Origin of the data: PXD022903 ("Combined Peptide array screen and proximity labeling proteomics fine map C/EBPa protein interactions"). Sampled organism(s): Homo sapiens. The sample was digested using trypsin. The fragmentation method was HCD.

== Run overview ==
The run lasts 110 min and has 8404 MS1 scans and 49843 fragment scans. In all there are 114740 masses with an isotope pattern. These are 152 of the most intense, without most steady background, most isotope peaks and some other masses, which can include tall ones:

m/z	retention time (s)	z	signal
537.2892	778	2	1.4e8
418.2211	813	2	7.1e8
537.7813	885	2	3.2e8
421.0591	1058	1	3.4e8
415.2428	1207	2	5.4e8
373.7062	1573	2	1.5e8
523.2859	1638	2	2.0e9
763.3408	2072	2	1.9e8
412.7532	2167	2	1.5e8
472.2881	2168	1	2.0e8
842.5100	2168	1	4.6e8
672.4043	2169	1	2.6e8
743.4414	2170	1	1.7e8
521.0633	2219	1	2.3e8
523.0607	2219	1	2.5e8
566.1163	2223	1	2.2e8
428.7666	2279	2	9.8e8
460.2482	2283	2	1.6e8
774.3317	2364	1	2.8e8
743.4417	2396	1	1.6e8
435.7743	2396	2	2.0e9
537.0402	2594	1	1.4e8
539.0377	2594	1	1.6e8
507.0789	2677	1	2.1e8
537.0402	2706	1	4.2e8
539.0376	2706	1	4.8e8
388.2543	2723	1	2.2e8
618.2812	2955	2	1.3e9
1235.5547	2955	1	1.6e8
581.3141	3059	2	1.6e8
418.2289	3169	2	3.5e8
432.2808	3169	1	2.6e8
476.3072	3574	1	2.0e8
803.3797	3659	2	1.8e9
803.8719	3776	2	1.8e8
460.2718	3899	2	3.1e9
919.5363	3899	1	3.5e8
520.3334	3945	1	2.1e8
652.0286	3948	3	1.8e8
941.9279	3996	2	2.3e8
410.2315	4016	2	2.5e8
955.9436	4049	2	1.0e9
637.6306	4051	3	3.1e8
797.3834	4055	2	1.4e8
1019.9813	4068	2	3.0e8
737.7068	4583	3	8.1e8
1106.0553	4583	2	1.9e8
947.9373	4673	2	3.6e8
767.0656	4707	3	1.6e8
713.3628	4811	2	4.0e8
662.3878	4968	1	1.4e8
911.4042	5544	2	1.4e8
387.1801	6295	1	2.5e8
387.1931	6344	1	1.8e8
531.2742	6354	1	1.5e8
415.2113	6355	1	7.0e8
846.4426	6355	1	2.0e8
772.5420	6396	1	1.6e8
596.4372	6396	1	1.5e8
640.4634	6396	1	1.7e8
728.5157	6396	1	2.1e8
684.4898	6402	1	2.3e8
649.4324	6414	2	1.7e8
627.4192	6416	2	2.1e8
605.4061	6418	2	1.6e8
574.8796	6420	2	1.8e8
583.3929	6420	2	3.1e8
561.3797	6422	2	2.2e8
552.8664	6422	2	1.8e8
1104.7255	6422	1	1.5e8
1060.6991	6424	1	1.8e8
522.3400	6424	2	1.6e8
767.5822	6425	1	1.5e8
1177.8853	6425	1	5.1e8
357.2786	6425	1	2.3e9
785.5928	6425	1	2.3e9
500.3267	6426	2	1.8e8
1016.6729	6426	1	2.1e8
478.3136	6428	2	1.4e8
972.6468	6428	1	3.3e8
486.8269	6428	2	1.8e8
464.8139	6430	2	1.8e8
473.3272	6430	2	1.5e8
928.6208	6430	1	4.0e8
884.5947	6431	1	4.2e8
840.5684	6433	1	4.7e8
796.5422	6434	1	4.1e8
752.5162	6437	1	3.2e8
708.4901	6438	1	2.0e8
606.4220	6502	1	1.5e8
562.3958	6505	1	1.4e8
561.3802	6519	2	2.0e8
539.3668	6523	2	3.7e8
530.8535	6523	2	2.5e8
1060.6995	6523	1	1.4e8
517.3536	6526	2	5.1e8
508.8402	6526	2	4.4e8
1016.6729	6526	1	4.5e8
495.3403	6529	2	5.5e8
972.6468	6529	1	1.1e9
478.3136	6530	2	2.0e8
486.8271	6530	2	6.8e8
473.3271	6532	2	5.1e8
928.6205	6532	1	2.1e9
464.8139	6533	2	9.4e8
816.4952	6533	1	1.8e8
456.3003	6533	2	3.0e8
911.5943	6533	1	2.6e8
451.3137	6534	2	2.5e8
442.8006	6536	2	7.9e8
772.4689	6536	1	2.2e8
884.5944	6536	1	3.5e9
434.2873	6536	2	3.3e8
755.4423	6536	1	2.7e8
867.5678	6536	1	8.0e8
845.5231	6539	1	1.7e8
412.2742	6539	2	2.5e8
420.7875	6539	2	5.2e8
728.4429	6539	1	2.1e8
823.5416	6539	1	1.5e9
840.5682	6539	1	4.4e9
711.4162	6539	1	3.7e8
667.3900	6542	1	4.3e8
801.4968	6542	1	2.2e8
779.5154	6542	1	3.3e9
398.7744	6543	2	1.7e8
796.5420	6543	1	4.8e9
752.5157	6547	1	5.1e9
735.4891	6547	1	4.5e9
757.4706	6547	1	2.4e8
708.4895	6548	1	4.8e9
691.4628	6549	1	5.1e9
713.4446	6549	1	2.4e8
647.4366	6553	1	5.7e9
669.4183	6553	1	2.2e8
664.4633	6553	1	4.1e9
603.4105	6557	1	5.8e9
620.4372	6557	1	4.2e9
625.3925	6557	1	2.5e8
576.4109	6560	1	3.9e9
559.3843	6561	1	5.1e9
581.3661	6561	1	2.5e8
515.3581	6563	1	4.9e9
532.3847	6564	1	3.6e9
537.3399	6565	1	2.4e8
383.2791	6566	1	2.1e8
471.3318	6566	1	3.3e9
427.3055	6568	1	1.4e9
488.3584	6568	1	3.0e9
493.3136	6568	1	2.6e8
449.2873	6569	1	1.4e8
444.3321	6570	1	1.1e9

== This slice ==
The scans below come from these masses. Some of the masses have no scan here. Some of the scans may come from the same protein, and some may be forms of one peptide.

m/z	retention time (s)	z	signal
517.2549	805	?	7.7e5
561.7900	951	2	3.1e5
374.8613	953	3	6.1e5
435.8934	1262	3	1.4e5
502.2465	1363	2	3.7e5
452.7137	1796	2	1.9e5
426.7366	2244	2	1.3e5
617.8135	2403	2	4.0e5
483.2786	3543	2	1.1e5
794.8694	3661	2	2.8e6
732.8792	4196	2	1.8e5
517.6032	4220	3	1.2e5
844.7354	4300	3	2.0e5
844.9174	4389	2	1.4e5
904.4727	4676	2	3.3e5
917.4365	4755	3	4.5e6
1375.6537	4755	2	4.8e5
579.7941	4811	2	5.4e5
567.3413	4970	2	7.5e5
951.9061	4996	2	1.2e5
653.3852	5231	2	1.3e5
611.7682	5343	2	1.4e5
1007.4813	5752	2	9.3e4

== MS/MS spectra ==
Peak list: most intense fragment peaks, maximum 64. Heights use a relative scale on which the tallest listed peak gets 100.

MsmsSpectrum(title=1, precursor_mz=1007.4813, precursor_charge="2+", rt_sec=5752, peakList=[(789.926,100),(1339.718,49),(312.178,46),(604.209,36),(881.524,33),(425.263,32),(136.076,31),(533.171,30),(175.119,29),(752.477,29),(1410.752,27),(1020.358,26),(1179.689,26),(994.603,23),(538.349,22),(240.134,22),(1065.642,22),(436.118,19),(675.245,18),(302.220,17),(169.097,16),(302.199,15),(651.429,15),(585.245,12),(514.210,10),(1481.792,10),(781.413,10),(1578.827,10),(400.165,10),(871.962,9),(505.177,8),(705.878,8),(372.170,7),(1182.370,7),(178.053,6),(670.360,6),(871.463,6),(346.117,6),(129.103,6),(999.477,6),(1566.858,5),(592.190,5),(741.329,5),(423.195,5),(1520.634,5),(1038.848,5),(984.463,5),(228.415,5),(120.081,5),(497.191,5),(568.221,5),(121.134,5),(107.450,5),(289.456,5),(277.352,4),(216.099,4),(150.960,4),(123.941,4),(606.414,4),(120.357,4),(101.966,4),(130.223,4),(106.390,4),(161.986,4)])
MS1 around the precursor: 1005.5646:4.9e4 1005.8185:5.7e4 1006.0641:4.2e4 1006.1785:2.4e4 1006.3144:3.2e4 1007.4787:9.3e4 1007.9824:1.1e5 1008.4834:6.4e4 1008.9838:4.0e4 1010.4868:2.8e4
Best candidate: C(+39.99)EYPAAC(+57.02)NALETLLIHR
Est. probability: 0.75
Next best: none in contention
Protein: Delta-1-pyrroline-5-carboxylate synthase (ALDH18A1, P54886), if the peptide is right
Annotated peaks: y1+ = 175.119, y2+ = 312.178, y3+ = 425.263, y4+ = 538.349, y5+ = 651.429, y6+ = 752.477, y7+ = 881.524, y8+ = 994.603, y9+ = 1065.642, y10+ = 1179.689, y11+ = 1339.718, y11++ = 670.360, y12+ = 1410.752, y12++ = 705.878, y13+ = 1481.792, y14+ = 1578.827, y14++ = 789.926, y15++ = 871.463, b3+ = 436.118, b4+ = 533.171, b5+ = 604.209, b6+ = 675.245, b9+ = 1020.358, y14-NH3++ = 781.413, a4+ = 505.177, internal PA = 169.097, internal PAA = 240.134, internal AC(+57.02)N = 346.117, internal PAAC(+57.02) = 400.165, internal PAAC(+57.02)N = 514.210, internal PAAC(+57.02)NA = 585.245, immonium Y = 136.076, y15++ isotope = 871.962

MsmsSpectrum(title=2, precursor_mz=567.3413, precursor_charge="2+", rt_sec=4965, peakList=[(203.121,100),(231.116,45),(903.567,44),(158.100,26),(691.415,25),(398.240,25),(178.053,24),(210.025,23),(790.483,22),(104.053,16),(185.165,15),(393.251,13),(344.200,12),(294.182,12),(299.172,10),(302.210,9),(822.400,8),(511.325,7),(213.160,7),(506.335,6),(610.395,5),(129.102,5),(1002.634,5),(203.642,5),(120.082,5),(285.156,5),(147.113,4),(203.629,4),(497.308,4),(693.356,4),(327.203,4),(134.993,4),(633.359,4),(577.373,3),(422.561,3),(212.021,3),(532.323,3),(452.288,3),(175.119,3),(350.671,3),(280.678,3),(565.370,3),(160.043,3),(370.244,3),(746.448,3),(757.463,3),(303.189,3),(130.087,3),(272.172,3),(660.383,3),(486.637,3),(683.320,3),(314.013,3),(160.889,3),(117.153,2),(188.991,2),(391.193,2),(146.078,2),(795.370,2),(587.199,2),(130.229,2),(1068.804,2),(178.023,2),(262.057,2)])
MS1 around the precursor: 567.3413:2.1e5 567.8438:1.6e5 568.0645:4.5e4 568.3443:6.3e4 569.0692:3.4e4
Best candidate: MVLVNAIVFK
Est. probability: 0.99
Next best: none in contention
Protein: Ovalbumin (SERPINB14, P01012, Gallus gallus), a common contaminant
Annotated peaks: y1+ = 147.113, y2+ = 294.182, y3+ = 393.251, y4+ = 506.335, y5+ = 577.373, y6+ = 691.415, y7+ = 790.483, y8+ = 903.567, y8++ = 452.288, y9+ = 1002.634, b2+ = 231.116, b3+ = 344.200, y1-H2O+ = 129.102, y1-NH3+ = 130.087, y5-NH3++ = 280.678, a2+ = 203.121, internal VL-CO = 185.165, internal VL = 213.160, internal VNA = 285.156, internal NAI = 299.172, internal LVN = 327.203, internal LVNA = 398.240, immonium M = 104.053, immonium F = 120.082

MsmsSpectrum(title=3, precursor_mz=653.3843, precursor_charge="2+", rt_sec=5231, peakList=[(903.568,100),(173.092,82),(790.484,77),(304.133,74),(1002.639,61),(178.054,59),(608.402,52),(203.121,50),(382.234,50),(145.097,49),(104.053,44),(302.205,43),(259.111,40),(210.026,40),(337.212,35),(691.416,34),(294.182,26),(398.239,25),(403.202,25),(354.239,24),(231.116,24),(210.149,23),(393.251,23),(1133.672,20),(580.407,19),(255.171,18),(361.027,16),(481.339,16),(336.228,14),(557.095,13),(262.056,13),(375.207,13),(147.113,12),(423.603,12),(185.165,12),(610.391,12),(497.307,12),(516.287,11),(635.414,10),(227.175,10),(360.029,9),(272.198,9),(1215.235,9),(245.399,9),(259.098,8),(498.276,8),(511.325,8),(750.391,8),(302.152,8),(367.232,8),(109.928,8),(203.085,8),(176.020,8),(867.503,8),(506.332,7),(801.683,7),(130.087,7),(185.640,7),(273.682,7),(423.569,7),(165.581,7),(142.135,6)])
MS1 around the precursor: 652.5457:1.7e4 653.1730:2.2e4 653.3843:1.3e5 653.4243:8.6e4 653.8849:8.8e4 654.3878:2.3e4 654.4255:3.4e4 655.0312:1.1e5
Relative to scan 2, the neutral mass is about 172.09 Da heavier. The peaks in common include that scan's y1+, y2+, y3+, y4+, y6+, y7+, y8+ and y9+. Moved by the same mass: scan 2's b2+ to 403.202 (b4+ here), b3+ to 516.287 (b5+ here).
Best candidate: TAMVLVNAIVFK
Est. probability: 0.99
Next best: none in contention
Protein: Ovalbumin (SERPINB14, P01012, Gallus gallus), a common contaminant
Annotated peaks: y1+ = 147.113, y2+ = 294.182, y3+ = 393.251, y4+ = 506.332, y6+ = 691.416, y7+ = 790.484, y8+ = 903.568, y9+ = 1002.639, y10+ = 1133.672, b2+ = 173.092, b3+ = 304.133, b4+ = 403.202, b5+ = 516.287, y1-NH3+ = 130.087, b5-H2O+ = 498.276, a2+ = 145.097, a4+ = 375.207, internal AM = 203.085, internal MV-CO = 203.121, internal MV = 231.116, internal AMV = 302.152, internal LVNA = 398.239, immonium M = 104.053

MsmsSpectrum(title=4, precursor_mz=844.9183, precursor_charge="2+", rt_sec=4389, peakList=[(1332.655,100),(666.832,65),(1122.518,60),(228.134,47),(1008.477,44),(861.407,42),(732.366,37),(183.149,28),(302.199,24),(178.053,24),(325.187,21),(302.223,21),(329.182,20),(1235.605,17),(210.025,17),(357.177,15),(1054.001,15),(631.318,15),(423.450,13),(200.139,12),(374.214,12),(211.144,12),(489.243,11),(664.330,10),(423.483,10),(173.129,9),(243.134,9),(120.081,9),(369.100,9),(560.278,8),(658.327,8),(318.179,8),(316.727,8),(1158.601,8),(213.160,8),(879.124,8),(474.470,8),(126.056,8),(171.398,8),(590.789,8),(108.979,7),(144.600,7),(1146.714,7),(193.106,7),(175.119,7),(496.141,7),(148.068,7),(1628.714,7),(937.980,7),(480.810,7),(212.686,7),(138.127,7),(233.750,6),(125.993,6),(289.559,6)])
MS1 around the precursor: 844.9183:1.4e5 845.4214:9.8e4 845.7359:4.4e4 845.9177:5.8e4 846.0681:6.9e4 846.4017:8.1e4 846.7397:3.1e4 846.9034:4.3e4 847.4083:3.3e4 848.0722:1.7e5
Best candidate: GGLEPINFQ(+0.98)TAADQAR
Est. probability: 0.99
Next best: none in contention
Protein: Ovalbumin (SERPINB14, P01012, Gallus gallus), a common contaminant
Annotated peaks: y1+ = 175.119, y3+ = 374.214, y4+ = 489.243, y5+ = 560.278, y6+ = 631.318, y7+ = 732.366, y8+ = 861.407, y9+ = 1008.477, y10+ = 1122.518, y11+ = 1235.605, y12+ = 1332.655, y12++ = 666.832, b3+ = 228.134, b4+ = 357.177, b7-NH3+ = 664.330, a3+ = 200.139, a4+ = 329.182, internal PI-CO = 183.149, internal PI = 211.144, internal LE = 243.134, internal PIN = 325.187, immonium F = 120.081

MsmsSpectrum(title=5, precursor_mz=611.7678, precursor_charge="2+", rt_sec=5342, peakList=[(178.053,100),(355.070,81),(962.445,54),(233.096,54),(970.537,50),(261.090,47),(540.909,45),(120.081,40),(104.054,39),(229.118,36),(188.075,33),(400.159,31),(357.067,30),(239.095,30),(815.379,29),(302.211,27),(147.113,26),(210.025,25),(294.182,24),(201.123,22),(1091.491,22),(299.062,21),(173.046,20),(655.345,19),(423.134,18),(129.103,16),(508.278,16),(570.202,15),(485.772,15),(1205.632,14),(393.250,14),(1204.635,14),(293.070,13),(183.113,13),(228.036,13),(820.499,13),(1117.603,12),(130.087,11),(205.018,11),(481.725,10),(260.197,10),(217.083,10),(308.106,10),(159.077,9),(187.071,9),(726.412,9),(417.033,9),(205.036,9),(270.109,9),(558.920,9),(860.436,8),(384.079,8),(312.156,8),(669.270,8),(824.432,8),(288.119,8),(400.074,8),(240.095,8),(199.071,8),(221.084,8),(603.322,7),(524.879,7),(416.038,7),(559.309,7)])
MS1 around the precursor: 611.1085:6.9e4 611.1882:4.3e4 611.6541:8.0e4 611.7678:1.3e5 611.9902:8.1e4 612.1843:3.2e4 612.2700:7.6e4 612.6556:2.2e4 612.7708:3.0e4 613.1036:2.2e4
Best candidate: MEFC(+57.02)FDVFK
Est. probability: 0.99
Next best: none in contention
Protein: Ovalbumin (SERPINB14, P01012, Gallus gallus), a common contaminant
Annotated peaks: y1+ = 147.113, y2+ = 294.182, y3+ = 393.250, y4+ = 508.278, y5+ = 655.345, y6+ = 815.379, y7+ = 962.445, y7++ = 481.725, y8+ = 1091.491, b2+ = 261.090, y1-H2O+ = 129.103, y1-NH3+ = 130.087, a2+ = 233.096, internal C(+57.02)FD = 423.134, internal FC(+57.02)FD = 570.202, immonium M = 104.054, immonium F = 120.081

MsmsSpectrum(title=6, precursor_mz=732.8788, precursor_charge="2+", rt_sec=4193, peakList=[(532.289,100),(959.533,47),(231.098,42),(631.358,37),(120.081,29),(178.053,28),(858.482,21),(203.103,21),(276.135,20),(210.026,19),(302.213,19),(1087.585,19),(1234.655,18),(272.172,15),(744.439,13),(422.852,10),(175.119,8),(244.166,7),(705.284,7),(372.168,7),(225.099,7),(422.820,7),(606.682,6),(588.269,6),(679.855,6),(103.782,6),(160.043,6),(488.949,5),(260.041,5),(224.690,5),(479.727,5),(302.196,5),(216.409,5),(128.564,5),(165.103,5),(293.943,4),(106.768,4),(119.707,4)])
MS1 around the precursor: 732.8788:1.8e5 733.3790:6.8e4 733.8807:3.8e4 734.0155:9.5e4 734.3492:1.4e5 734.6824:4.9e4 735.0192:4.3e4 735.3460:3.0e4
Best candidate: TEFQTNLVPYPR
Est. probability: 0.99
Next best: none in contention
Protein: Tubulin alpha-1B chain (TUBA1B, P68363) (or a close relative)
Annotated peaks: y1+ = 175.119, y2+ = 272.172, y4+ = 532.289, y5+ = 631.358, y6+ = 744.439, y7+ = 858.482, y8+ = 959.533, y9+ = 1087.585, y10+ = 1234.655, b2+ = 231.098, a2+ = 203.103, internal FQ = 276.135, immonium F = 120.081

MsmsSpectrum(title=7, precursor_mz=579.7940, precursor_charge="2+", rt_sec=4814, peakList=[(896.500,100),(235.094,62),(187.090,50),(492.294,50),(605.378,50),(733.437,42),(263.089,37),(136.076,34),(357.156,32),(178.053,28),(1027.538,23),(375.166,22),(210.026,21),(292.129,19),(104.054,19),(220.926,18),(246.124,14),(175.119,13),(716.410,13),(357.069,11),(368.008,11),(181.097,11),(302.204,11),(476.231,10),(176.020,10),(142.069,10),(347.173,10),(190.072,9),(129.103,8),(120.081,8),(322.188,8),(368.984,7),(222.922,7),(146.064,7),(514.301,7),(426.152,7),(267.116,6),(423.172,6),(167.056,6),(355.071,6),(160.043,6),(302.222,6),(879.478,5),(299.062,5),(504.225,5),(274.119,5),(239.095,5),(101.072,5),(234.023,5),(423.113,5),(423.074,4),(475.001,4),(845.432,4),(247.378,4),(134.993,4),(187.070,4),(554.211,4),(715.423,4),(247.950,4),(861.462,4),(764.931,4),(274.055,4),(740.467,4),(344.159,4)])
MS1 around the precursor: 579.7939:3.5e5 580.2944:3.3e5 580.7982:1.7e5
Best candidate: MMYQIGLFR
Est. probability: 0.99
Next best: none in contention
Protein: Ovalbumin (SERPINB14, P01012, Gallus gallus), a common contaminant
Annotated peaks: y1+ = 175.119, y2+ = 322.188, y4+ = 492.294, y5+ = 605.378, y6+ = 733.437, y7+ = 896.500, y8+ = 1027.538, b2+ = 263.089, b3+ = 426.152, b4+ = 554.211, y6-NH3+ = 716.410, y7-NH3+ = 879.478, a2+ = 235.094, internal YQ = 292.129, internal MYQ = 423.172, immonium Q = 101.072, immonium M = 104.054, immonium F = 120.081, immonium Y = 136.076

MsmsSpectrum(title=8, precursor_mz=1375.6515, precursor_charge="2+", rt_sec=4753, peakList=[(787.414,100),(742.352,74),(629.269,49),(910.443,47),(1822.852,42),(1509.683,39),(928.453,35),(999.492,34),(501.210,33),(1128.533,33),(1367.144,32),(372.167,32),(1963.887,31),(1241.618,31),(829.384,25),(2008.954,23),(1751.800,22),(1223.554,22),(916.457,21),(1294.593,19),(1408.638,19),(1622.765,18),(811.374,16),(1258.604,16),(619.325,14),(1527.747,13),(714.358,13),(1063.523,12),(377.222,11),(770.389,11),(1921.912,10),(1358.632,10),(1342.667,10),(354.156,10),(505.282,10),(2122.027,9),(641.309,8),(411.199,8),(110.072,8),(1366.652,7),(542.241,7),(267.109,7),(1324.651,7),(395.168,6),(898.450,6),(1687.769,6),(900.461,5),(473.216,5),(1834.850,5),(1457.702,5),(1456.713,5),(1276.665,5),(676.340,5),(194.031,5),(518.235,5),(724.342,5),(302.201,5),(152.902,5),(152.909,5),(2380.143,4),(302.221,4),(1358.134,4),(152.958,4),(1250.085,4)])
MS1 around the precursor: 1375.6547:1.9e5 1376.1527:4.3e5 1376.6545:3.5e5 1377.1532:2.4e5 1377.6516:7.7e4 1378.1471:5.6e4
Best candidate: AYHEQLSVAEITNAC(+57.02)FEPANQMVK
Est. probability: 0.99
Next best: none in contention
Protein: Tubulin alpha-1B chain (TUBA1B, P68363) (or a close relative)
Annotated peaks: y3+ = 377.222, y4+ = 505.282, y5+ = 619.325, y7+ = 787.414, y8+ = 916.457, y9+ = 1063.523, y10+ = 1223.554, y11+ = 1294.593, y12+ = 1408.638, y13+ = 1509.683, y14+ = 1622.765, y15+ = 1751.800, y16+ = 1822.852, y17+ = 1921.912, y18+ = 2008.954, y19+ = 2122.027, y22++ = 1258.604, b3+ = 372.167, b4+ = 501.210, b5+ = 629.269, b6+ = 742.352, b7+ = 829.384, b8+ = 928.453, b9+ = 999.492, b10+ = 1128.533, b11+ = 1241.618, b12+ = 1342.667, b13+ = 1456.713, b14+ = 1527.747, b15+ = 1687.769, b16+ = 1834.850, b17+ = 1963.887, y7-NH3+ = 770.389, y8-H2O+ = 898.450, y22-NH3++ = 1250.085, b3-H2O+ = 354.156, b6-H2O+ = 724.342, b7-H2O+ = 811.374, b8-H2O+ = 910.443, b12-H2O+ = 1324.651, a4+ = 473.216, a6+ = 714.358, a8+ = 900.461, p-H2O++ = 1366.652, p-NH3++ = 1367.144, internal HE = 267.109, internal HEQ = 395.168, internal PANQ = 411.199, internal PANQM = 542.241, internal PANQMV = 641.309, immonium H = 110.072

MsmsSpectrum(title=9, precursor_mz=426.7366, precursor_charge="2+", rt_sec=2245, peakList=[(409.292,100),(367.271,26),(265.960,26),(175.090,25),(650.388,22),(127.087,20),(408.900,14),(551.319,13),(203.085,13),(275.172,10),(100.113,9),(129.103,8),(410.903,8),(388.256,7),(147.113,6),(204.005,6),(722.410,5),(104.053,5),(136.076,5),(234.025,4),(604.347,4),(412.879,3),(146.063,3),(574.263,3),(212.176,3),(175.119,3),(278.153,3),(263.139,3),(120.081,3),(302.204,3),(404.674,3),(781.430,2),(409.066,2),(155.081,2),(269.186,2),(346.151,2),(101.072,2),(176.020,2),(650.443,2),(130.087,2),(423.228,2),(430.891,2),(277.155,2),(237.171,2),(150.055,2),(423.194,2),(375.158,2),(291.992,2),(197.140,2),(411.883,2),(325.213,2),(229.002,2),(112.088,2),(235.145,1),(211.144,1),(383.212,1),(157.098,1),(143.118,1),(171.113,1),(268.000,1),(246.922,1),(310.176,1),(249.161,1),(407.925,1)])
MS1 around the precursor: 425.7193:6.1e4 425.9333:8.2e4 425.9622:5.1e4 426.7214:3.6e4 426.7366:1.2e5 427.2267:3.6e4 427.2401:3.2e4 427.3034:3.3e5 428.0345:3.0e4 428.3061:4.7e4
Best candidate: AMVYLGAK
Est. probability: 0.99
Next best: none in contention
Protein: Ovalbumin (SERPINB14, P01012, Gallus gallus), a common contaminant
Annotated peaks: y1+ = 147.113, y3+ = 275.172, y4+ = 388.256, y5+ = 551.319, y6+ = 650.388, y7+ = 781.430, b2+ = 203.085, y1-H2O+ = 129.103, y1-NH3+ = 130.087, a2+ = 175.090, immonium M = 104.053, immonium Y = 136.076

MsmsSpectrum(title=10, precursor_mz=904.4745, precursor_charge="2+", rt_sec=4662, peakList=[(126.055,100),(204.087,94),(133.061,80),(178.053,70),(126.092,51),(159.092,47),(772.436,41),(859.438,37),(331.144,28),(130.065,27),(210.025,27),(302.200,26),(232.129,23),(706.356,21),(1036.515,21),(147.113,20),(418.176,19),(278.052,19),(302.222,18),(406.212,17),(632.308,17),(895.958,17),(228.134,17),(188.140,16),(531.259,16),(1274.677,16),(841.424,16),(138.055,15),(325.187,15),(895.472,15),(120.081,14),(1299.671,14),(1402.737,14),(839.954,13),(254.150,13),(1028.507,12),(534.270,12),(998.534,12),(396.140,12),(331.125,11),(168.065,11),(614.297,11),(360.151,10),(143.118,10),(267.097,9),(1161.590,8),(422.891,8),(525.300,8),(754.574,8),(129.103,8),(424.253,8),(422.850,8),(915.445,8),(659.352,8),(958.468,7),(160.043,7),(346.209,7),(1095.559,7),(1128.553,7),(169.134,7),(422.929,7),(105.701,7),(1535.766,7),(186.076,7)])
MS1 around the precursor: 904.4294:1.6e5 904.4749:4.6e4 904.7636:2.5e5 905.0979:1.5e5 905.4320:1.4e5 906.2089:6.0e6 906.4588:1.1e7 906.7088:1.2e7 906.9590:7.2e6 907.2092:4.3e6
Best candidate: ERYPILPEYLQC(+57.02)VK
Est. probability: 0.99
Next best: none in contention
Protein: Ovalbumin (SERPINB14, P01012, Gallus gallus), a common contaminant
Annotated peaks: y1+ = 147.113, y3+ = 406.212, y4+ = 534.270, y8+ = 1036.515, y13++ = 839.954, b5+ = 659.352, b6+ = 772.436, b8+ = 998.534, b9+ = 1161.590, b10+ = 1274.677, b11+ = 1402.737, y1-H2O+ = 129.103, p-H2O++ = 895.472, p-NH3++ = 895.958

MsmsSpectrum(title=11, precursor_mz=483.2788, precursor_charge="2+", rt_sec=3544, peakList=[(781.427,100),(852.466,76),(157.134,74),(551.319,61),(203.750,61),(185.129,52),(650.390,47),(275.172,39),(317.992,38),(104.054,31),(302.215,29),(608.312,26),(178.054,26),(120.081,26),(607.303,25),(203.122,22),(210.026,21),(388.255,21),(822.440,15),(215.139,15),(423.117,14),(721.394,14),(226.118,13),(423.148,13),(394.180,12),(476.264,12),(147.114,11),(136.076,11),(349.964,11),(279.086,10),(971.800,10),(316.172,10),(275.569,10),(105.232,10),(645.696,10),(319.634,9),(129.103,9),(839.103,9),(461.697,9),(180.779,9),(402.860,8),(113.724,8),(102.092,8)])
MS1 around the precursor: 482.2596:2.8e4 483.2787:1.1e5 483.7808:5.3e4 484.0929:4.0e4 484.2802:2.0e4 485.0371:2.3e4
Relative to scan 9, the neutral mass is about 113.08 Da heavier. Shared peaks include scan 9's y1+, y3+, y4+, y5+, y6+ and y7+. Moved by the same mass: scan 9's b2+ to 316.172 (b3+ here).
Best candidate: LAMVYLGAK
Est. probability: 0.99
Next best: none in contention
Protein: Ovalbumin (SERPINB14, P01012, Gallus gallus), a common contaminant
Annotated peaks: y1+ = 147.114, y3+ = 275.172, y4+ = 388.255, y5+ = 551.319, y6+ = 650.390, y7+ = 781.427, y8+ = 852.466, b2+ = 185.129, b3+ = 316.172, y1-H2O+ = 129.103, a2+ = 157.134, internal MVY = 394.180, immonium M = 104.054, immonium Y = 136.076

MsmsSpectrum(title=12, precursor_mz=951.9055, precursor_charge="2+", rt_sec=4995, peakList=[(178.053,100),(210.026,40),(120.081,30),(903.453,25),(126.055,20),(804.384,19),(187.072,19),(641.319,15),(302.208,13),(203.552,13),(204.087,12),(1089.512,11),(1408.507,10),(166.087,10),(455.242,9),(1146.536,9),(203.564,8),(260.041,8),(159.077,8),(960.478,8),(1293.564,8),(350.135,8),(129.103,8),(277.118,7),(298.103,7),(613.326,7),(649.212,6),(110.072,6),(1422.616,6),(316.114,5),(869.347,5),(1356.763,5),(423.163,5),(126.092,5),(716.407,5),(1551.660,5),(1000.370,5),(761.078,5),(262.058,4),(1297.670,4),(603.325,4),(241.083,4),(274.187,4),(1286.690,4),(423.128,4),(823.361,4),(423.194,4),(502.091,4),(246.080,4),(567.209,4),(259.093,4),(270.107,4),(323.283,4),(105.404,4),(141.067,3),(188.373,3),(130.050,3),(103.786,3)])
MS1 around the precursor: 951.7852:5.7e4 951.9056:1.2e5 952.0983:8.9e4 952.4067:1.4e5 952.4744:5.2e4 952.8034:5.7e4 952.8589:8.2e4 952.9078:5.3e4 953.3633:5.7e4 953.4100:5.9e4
Best candidate: AFVHWYVGEGM(+15.99)EEGEF
Est. probability: 0.99
Next best: none in contention
Protein: Tubulin alpha-1B chain (TUBA1B, P68363) (or a close relative)
Annotated peaks: y1+ = 166.087, y9+ = 1000.370, b4+ = 455.242, b5+ = 641.319, b6+ = 804.384, b7+ = 903.453, b8+ = 960.478, b9+ = 1089.512, b10+ = 1146.536, b11+ = 1293.564, b12+ = 1422.616, b13+ = 1551.660, y2-H2O+ = 277.118, a5+ = 613.326, internal EEG-H2O = 298.103, internal EEG = 316.114, immonium H = 110.072, immonium F = 120.081

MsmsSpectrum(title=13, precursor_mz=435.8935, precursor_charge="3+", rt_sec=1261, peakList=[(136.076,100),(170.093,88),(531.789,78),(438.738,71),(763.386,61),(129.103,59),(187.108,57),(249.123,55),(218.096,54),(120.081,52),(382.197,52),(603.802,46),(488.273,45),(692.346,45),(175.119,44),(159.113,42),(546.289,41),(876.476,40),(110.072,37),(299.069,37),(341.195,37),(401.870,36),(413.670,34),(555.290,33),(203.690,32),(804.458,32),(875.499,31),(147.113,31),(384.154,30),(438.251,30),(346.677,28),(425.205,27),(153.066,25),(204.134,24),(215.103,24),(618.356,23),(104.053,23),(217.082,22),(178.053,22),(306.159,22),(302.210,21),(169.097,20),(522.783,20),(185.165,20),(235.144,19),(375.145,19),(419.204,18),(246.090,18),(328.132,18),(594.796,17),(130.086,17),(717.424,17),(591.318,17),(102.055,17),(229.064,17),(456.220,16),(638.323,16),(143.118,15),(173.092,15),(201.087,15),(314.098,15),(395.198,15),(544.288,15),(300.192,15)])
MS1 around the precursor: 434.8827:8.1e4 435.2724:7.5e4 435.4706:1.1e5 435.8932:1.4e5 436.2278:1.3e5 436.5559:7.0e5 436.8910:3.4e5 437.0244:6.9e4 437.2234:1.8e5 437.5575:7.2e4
Best candidate: VDSEASVDKVTR
Est. probability: 0.99
Next best: none in contention
Protein: Delta-1-pyrroline-5-carboxylate synthase (ALDH18A1, P54886)
Annotated peaks: y1+ = 175.119, y5+ = 618.356, y6+ = 717.424, y7+ = 804.458, y8+ = 875.499, y8++ = 438.251, y10++ = 546.289, y11++ = 603.802, b2+ = 215.103, y11-H2O++ = 594.796, a2+ = 187.108, immonium E = 102.055

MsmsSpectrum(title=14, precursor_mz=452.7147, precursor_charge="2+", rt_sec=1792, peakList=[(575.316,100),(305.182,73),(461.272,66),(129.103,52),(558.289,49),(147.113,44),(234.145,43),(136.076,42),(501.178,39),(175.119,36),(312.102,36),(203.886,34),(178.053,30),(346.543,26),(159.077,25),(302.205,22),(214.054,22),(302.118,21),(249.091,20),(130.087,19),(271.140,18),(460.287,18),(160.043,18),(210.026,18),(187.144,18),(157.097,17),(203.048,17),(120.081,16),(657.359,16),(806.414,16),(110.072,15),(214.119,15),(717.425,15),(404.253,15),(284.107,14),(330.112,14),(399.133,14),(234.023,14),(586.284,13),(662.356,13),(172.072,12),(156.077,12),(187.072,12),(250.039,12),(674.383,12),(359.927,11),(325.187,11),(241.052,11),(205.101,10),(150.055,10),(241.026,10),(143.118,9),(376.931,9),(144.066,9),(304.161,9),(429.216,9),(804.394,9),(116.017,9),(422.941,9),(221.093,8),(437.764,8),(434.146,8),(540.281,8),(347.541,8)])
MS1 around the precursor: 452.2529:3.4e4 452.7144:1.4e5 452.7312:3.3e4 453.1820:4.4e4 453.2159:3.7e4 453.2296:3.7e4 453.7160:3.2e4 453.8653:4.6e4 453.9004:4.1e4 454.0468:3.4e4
Best candidate: C(+39.99)SVNGVASK
Est. probability: 0.75
Next best: none in contention
Protein: Methylcrotonoyl-CoA carboxylase subunit alpha, mitochondrial (MCCC1, Q96RQ3), if the peptide is right
Annotated peaks: y1+ = 147.113, y2+ = 234.145, y3+ = 305.182, y4+ = 404.253, y5+ = 461.272, y6+ = 575.316, y7+ = 674.383, b3+ = 330.112, b5+ = 501.178, y1-H2O+ = 129.103, y1-NH3+ = 130.087, y6-NH3+ = 558.289, y7-NH3+ = 657.359, b3-H2O+ = 312.102, a1+ = 116.017, a2+ = 203.048, a3+ = 302.118, internal GV = 157.097, internal AS = 159.077, internal NG = 172.072, internal VN = 214.119, internal VNG = 271.140

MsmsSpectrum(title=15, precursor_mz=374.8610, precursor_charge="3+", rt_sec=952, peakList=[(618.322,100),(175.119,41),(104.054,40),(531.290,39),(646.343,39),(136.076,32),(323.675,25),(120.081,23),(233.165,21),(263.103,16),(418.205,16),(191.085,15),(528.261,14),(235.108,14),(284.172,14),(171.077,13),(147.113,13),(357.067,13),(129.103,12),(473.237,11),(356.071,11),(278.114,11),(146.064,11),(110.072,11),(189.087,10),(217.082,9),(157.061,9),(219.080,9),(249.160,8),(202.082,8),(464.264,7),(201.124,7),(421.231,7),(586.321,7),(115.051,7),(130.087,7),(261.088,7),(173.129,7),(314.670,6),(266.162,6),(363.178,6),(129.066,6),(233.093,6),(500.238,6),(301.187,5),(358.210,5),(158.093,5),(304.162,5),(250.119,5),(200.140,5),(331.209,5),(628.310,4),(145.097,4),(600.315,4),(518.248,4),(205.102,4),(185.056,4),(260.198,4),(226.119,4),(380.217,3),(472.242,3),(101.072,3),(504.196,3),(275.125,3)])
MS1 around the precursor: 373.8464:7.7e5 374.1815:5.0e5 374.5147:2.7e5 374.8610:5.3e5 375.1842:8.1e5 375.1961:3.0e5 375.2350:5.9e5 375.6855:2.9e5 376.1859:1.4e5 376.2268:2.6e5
Best candidate: TDFIPQHHK
Est. probability: 0.99
Next best: none in contention
Protein: Methylcrotonoyl-CoA carboxylase subunit alpha, mitochondrial (MCCC1, Q96RQ3)
Annotated peaks: y1+ = 147.113, y2+ = 284.172, y3+ = 421.231, y5+ = 646.343, y5++ = 323.675, y6++ = 380.217, b2+ = 217.082, y1-H2O+ = 129.103, y1-NH3+ = 130.087, y2-H2O+ = 266.162, a2+ = 189.087, internal FIP = 358.210, internal PQH = 363.178, internal DFIP = 473.237, internal PQHH = 500.238, immonium Q = 101.072, immonium H = 110.072, immonium F = 120.081

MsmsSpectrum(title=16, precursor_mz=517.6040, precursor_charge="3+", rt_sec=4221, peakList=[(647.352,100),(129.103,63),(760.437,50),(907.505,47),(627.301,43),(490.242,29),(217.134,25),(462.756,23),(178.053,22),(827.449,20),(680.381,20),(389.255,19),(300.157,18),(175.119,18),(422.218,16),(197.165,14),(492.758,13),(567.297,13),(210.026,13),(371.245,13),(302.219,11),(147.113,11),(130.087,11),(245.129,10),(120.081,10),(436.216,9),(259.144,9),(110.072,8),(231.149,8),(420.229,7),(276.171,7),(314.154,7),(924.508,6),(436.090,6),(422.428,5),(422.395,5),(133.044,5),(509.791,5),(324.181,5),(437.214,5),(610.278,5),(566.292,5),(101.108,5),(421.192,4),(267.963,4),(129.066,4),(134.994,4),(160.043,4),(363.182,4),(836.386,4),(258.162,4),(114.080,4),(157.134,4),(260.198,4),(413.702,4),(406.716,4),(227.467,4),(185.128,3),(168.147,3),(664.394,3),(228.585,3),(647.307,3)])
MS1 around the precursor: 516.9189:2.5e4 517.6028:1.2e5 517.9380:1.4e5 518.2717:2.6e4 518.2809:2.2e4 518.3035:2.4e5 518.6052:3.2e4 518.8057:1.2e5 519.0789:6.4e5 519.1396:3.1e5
Best candidate: FRADHPFLFC(+57.02)IK
Est. probability: 0.99
Next best: none in contention
Protein: Ovalbumin (SERPINB14, P01012, Gallus gallus), a common contaminant
Annotated peaks: y1+ = 147.113, y2+ = 260.198, y3+ = 420.229, y4+ = 567.297, y5+ = 680.381, y6+ = 827.449, y7+ = 924.508, y7++ = 462.756, b4+ = 490.242, b5+ = 627.301, b5++ = 314.154, b7++ = 436.216, b8++ = 492.758, b9++ = 566.292, y1-H2O+ = 129.103, y1-NH3+ = 130.087, b5-NH3+ = 610.278, internal LFC(+57.02) = 421.192, immonium K = 101.108, immonium H = 110.072, immonium F = 120.081, immonium C(cam) = 133.044

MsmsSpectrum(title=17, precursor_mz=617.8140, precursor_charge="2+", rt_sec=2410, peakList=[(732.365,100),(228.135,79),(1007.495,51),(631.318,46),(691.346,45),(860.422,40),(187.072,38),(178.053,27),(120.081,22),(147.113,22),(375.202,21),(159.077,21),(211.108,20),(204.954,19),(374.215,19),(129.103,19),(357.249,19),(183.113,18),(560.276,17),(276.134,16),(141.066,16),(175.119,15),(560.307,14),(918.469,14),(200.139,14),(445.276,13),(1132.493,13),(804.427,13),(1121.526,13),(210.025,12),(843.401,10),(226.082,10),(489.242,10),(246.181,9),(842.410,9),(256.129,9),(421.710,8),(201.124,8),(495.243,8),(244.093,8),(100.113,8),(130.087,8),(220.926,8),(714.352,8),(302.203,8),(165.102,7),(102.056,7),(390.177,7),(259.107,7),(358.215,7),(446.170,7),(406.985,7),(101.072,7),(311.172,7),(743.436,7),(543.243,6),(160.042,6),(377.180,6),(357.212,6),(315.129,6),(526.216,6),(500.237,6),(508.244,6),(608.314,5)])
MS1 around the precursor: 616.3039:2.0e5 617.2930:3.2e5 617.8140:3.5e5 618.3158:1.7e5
Against scan 4, the neutral mass is about 454.21 Da lighter. Shared peaks include that scan's y1+, y3+, y4+, y5+, y6+ and y7+.
Best candidate: INFQTAADQAR
Est. probability: 0.99
Next best: none in contention
Protein: Ovalbumin (SERPINB14, P01012, Gallus gallus), a common contaminant
Annotated peaks: y1+ = 175.119, y3+ = 374.215, y4+ = 489.242, y5+ = 560.276, y6+ = 631.318, y7+ = 732.365, y8+ = 860.422, y9+ = 1007.495, y10+ = 1121.526, b2+ = 228.135, b3+ = 375.202, y7-H2O+ = 714.352, y8-H2O+ = 842.410, y8-H2O++ = 421.710, y9-H2O++ = 495.243, b2-NH3+ = 211.108, b8-H2O+ = 843.401, a2+ = 200.139, internal AD-CO = 159.077, internal AD = 187.072, internal DQ = 244.093, internal FQ = 276.134, internal ADQ = 315.129, internal FQT = 377.180, internal NFQ = 390.177, immonium Q = 101.072, immonium F = 120.081

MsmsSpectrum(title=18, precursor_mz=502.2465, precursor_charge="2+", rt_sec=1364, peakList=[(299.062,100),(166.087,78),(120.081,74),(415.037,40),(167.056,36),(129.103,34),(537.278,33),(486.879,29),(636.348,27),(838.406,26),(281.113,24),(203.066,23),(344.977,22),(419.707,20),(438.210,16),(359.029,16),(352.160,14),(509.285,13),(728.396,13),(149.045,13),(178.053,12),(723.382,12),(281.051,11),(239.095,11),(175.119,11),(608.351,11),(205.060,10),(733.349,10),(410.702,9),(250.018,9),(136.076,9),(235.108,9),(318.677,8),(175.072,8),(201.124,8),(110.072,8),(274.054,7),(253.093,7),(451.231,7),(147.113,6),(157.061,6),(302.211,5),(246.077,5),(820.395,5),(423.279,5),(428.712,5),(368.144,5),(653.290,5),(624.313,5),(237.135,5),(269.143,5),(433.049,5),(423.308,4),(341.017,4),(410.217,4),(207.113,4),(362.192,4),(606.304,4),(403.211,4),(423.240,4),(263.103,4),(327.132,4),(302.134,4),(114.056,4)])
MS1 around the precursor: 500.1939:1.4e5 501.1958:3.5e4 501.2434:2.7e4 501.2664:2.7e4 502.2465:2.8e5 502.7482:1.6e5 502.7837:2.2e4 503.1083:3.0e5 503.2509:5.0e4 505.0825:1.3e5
Best candidate: GKDHVVSDF
Est. probability: 0.95
Next best: none in contention
Protein: Delta-1-pyrroline-5-carboxylate synthase (ALDH18A1, P54886)
Annotated peaks: y1+ = 166.087, y2+ = 281.113, y3+ = 368.144, b4+ = 438.210, b5+ = 537.278, b5++ = 269.143, b6+ = 636.348, b6++ = 318.677, b7+ = 723.382, b7++ = 362.192, b8+ = 838.406, b8++ = 419.707, y2-H2O+ = 263.103, b8-H2O+ = 820.395, b8-H2O++ = 410.702, a4+ = 410.217, a5+ = 509.285, a6+ = 608.351, internal VSD = 302.134, internal DHV = 352.160, internal DHVV = 451.231, immonium H = 110.072, immonium F = 120.081

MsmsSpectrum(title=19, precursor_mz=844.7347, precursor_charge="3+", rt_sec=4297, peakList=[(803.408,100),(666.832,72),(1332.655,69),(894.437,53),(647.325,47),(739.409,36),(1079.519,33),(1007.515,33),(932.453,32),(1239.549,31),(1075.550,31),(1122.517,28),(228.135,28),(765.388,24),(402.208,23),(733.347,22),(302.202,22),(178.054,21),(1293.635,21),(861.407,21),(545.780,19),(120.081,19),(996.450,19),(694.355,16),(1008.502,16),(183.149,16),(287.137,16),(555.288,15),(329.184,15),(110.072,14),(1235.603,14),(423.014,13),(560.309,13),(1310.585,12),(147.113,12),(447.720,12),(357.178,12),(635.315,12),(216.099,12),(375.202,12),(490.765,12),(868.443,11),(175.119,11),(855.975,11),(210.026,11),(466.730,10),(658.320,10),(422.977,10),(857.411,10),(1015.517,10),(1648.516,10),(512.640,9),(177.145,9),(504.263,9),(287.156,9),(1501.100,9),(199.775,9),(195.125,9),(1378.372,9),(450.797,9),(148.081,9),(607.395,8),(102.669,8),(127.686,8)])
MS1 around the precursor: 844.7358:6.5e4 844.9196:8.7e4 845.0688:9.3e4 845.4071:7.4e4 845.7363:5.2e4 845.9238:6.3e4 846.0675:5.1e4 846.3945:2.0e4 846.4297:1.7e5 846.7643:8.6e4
Best candidate: HEQLSVAEITNAC(+57.02)FEPANQM(+15.99)VK
Est. probability: 0.99
Next best: none in contention
Protein: Tubulin alpha-1B chain (TUBA1B, P68363) (or a close relative)
Annotated peaks: y1+ = 147.113, y5+ = 635.315, y7+ = 803.408, y7++ = 402.208, y8+ = 932.453, y8++ = 466.730, y9+ = 1079.519, y10+ = 1239.549, y11+ = 1310.585, b6+ = 694.355, b7+ = 765.388, b8+ = 894.437, b8++ = 447.720, b9+ = 1007.515, b9++ = 504.263, b12+ = 1293.635, b12++ = 647.325, y7-CH4SO+ = 739.409, y9-CH4SO+ = 1015.517, b10-H2O++ = 545.780, internal TN = 216.099, internal TNA = 287.137, internal QLS = 329.184, immonium H = 110.072, immonium F = 120.081

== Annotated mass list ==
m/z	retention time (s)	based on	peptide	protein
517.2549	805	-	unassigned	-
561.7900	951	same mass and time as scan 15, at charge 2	TDFIPQHHK	MCCC1
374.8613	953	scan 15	TDFIPQHHK	MCCC1
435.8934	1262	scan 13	VDSEASVDKVTR	ALDH18A1
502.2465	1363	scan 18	GKDHVVSDF	ALDH18A1
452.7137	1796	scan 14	C(+39.99)SVNGVASK (uncertain)	MCCC1, if the peptide is right
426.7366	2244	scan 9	AMVYLGAK	SERPINB14 of Gallus gallus, a contaminant
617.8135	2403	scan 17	INFQTAADQAR	SERPINB14 of Gallus gallus, a contaminant
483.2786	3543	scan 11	LAMVYLGAK	SERPINB14 of Gallus gallus, a contaminant
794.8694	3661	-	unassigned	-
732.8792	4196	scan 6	TEFQTNLVPYPR	TUBA1B (or a close relative)
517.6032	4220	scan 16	FRADHPFLFC(+57.02)IK	SERPINB14 of Gallus gallus, a contaminant
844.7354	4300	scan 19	HEQLSVAEITNAC(+57.02)FEPANQM(+15.99)VK	TUBA1B (or a close relative)
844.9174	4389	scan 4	GGLEPINFQ(+0.98)TAADQAR	SERPINB14 of Gallus gallus, a contaminant
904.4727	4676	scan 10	ERYPILPEYLQC(+57.02)VK	SERPINB14 of Gallus gallus, a contaminant
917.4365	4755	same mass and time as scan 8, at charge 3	AYHEQLSVAEITNAC(+57.02)FEPANQMVK	TUBA1B (or a close relative)
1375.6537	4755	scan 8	AYHEQLSVAEITNAC(+57.02)FEPANQMVK	TUBA1B (or a close relative)
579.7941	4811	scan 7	MMYQIGLFR	SERPINB14 of Gallus gallus, a contaminant
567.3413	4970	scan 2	MVLVNAIVFK	SERPINB14 of Gallus gallus, a contaminant
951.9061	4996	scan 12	AFVHWYVGEGM(+15.99)EEGEF	TUBA1B (or a close relative)
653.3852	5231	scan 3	TAMVLVNAIVFK	SERPINB14 of Gallus gallus, a contaminant
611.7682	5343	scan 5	MEFC(+57.02)FDVFK	SERPINB14 of Gallus gallus, a contaminant
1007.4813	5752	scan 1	C(+39.99)EYPAAC(+57.02)NALETLLIHR (uncertain)	ALDH18A1, if the peptide is right

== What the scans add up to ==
- Scans 2, 3, 4, 5, 7, 9, 10, 11, 16 and 17: 10 peptides of Ovalbumin (SERPINB14, P01012, Gallus gallus), a common contaminant. These scans cover residues 9-17, 39-47, 110-123, 128-143, 171-182, 211-219 and 359-370 of its 386 residues.
- Scans 6, 8, 12 and 19: 4 peptides of Tubulin alpha-1B chain (TUBA1B, P68363). These scans cover residues 253-264, 281-304 and 403-418 of its 451 residues. Each could also come from a close relative.
- Scans 13 and 18: 2 peptides of Delta-1-pyrroline-5-carboxylate synthase (ALDH18A1, P54886). These scans cover residues 588-599 and 766-774 of its 795 residues. Scan 1 may belong here too.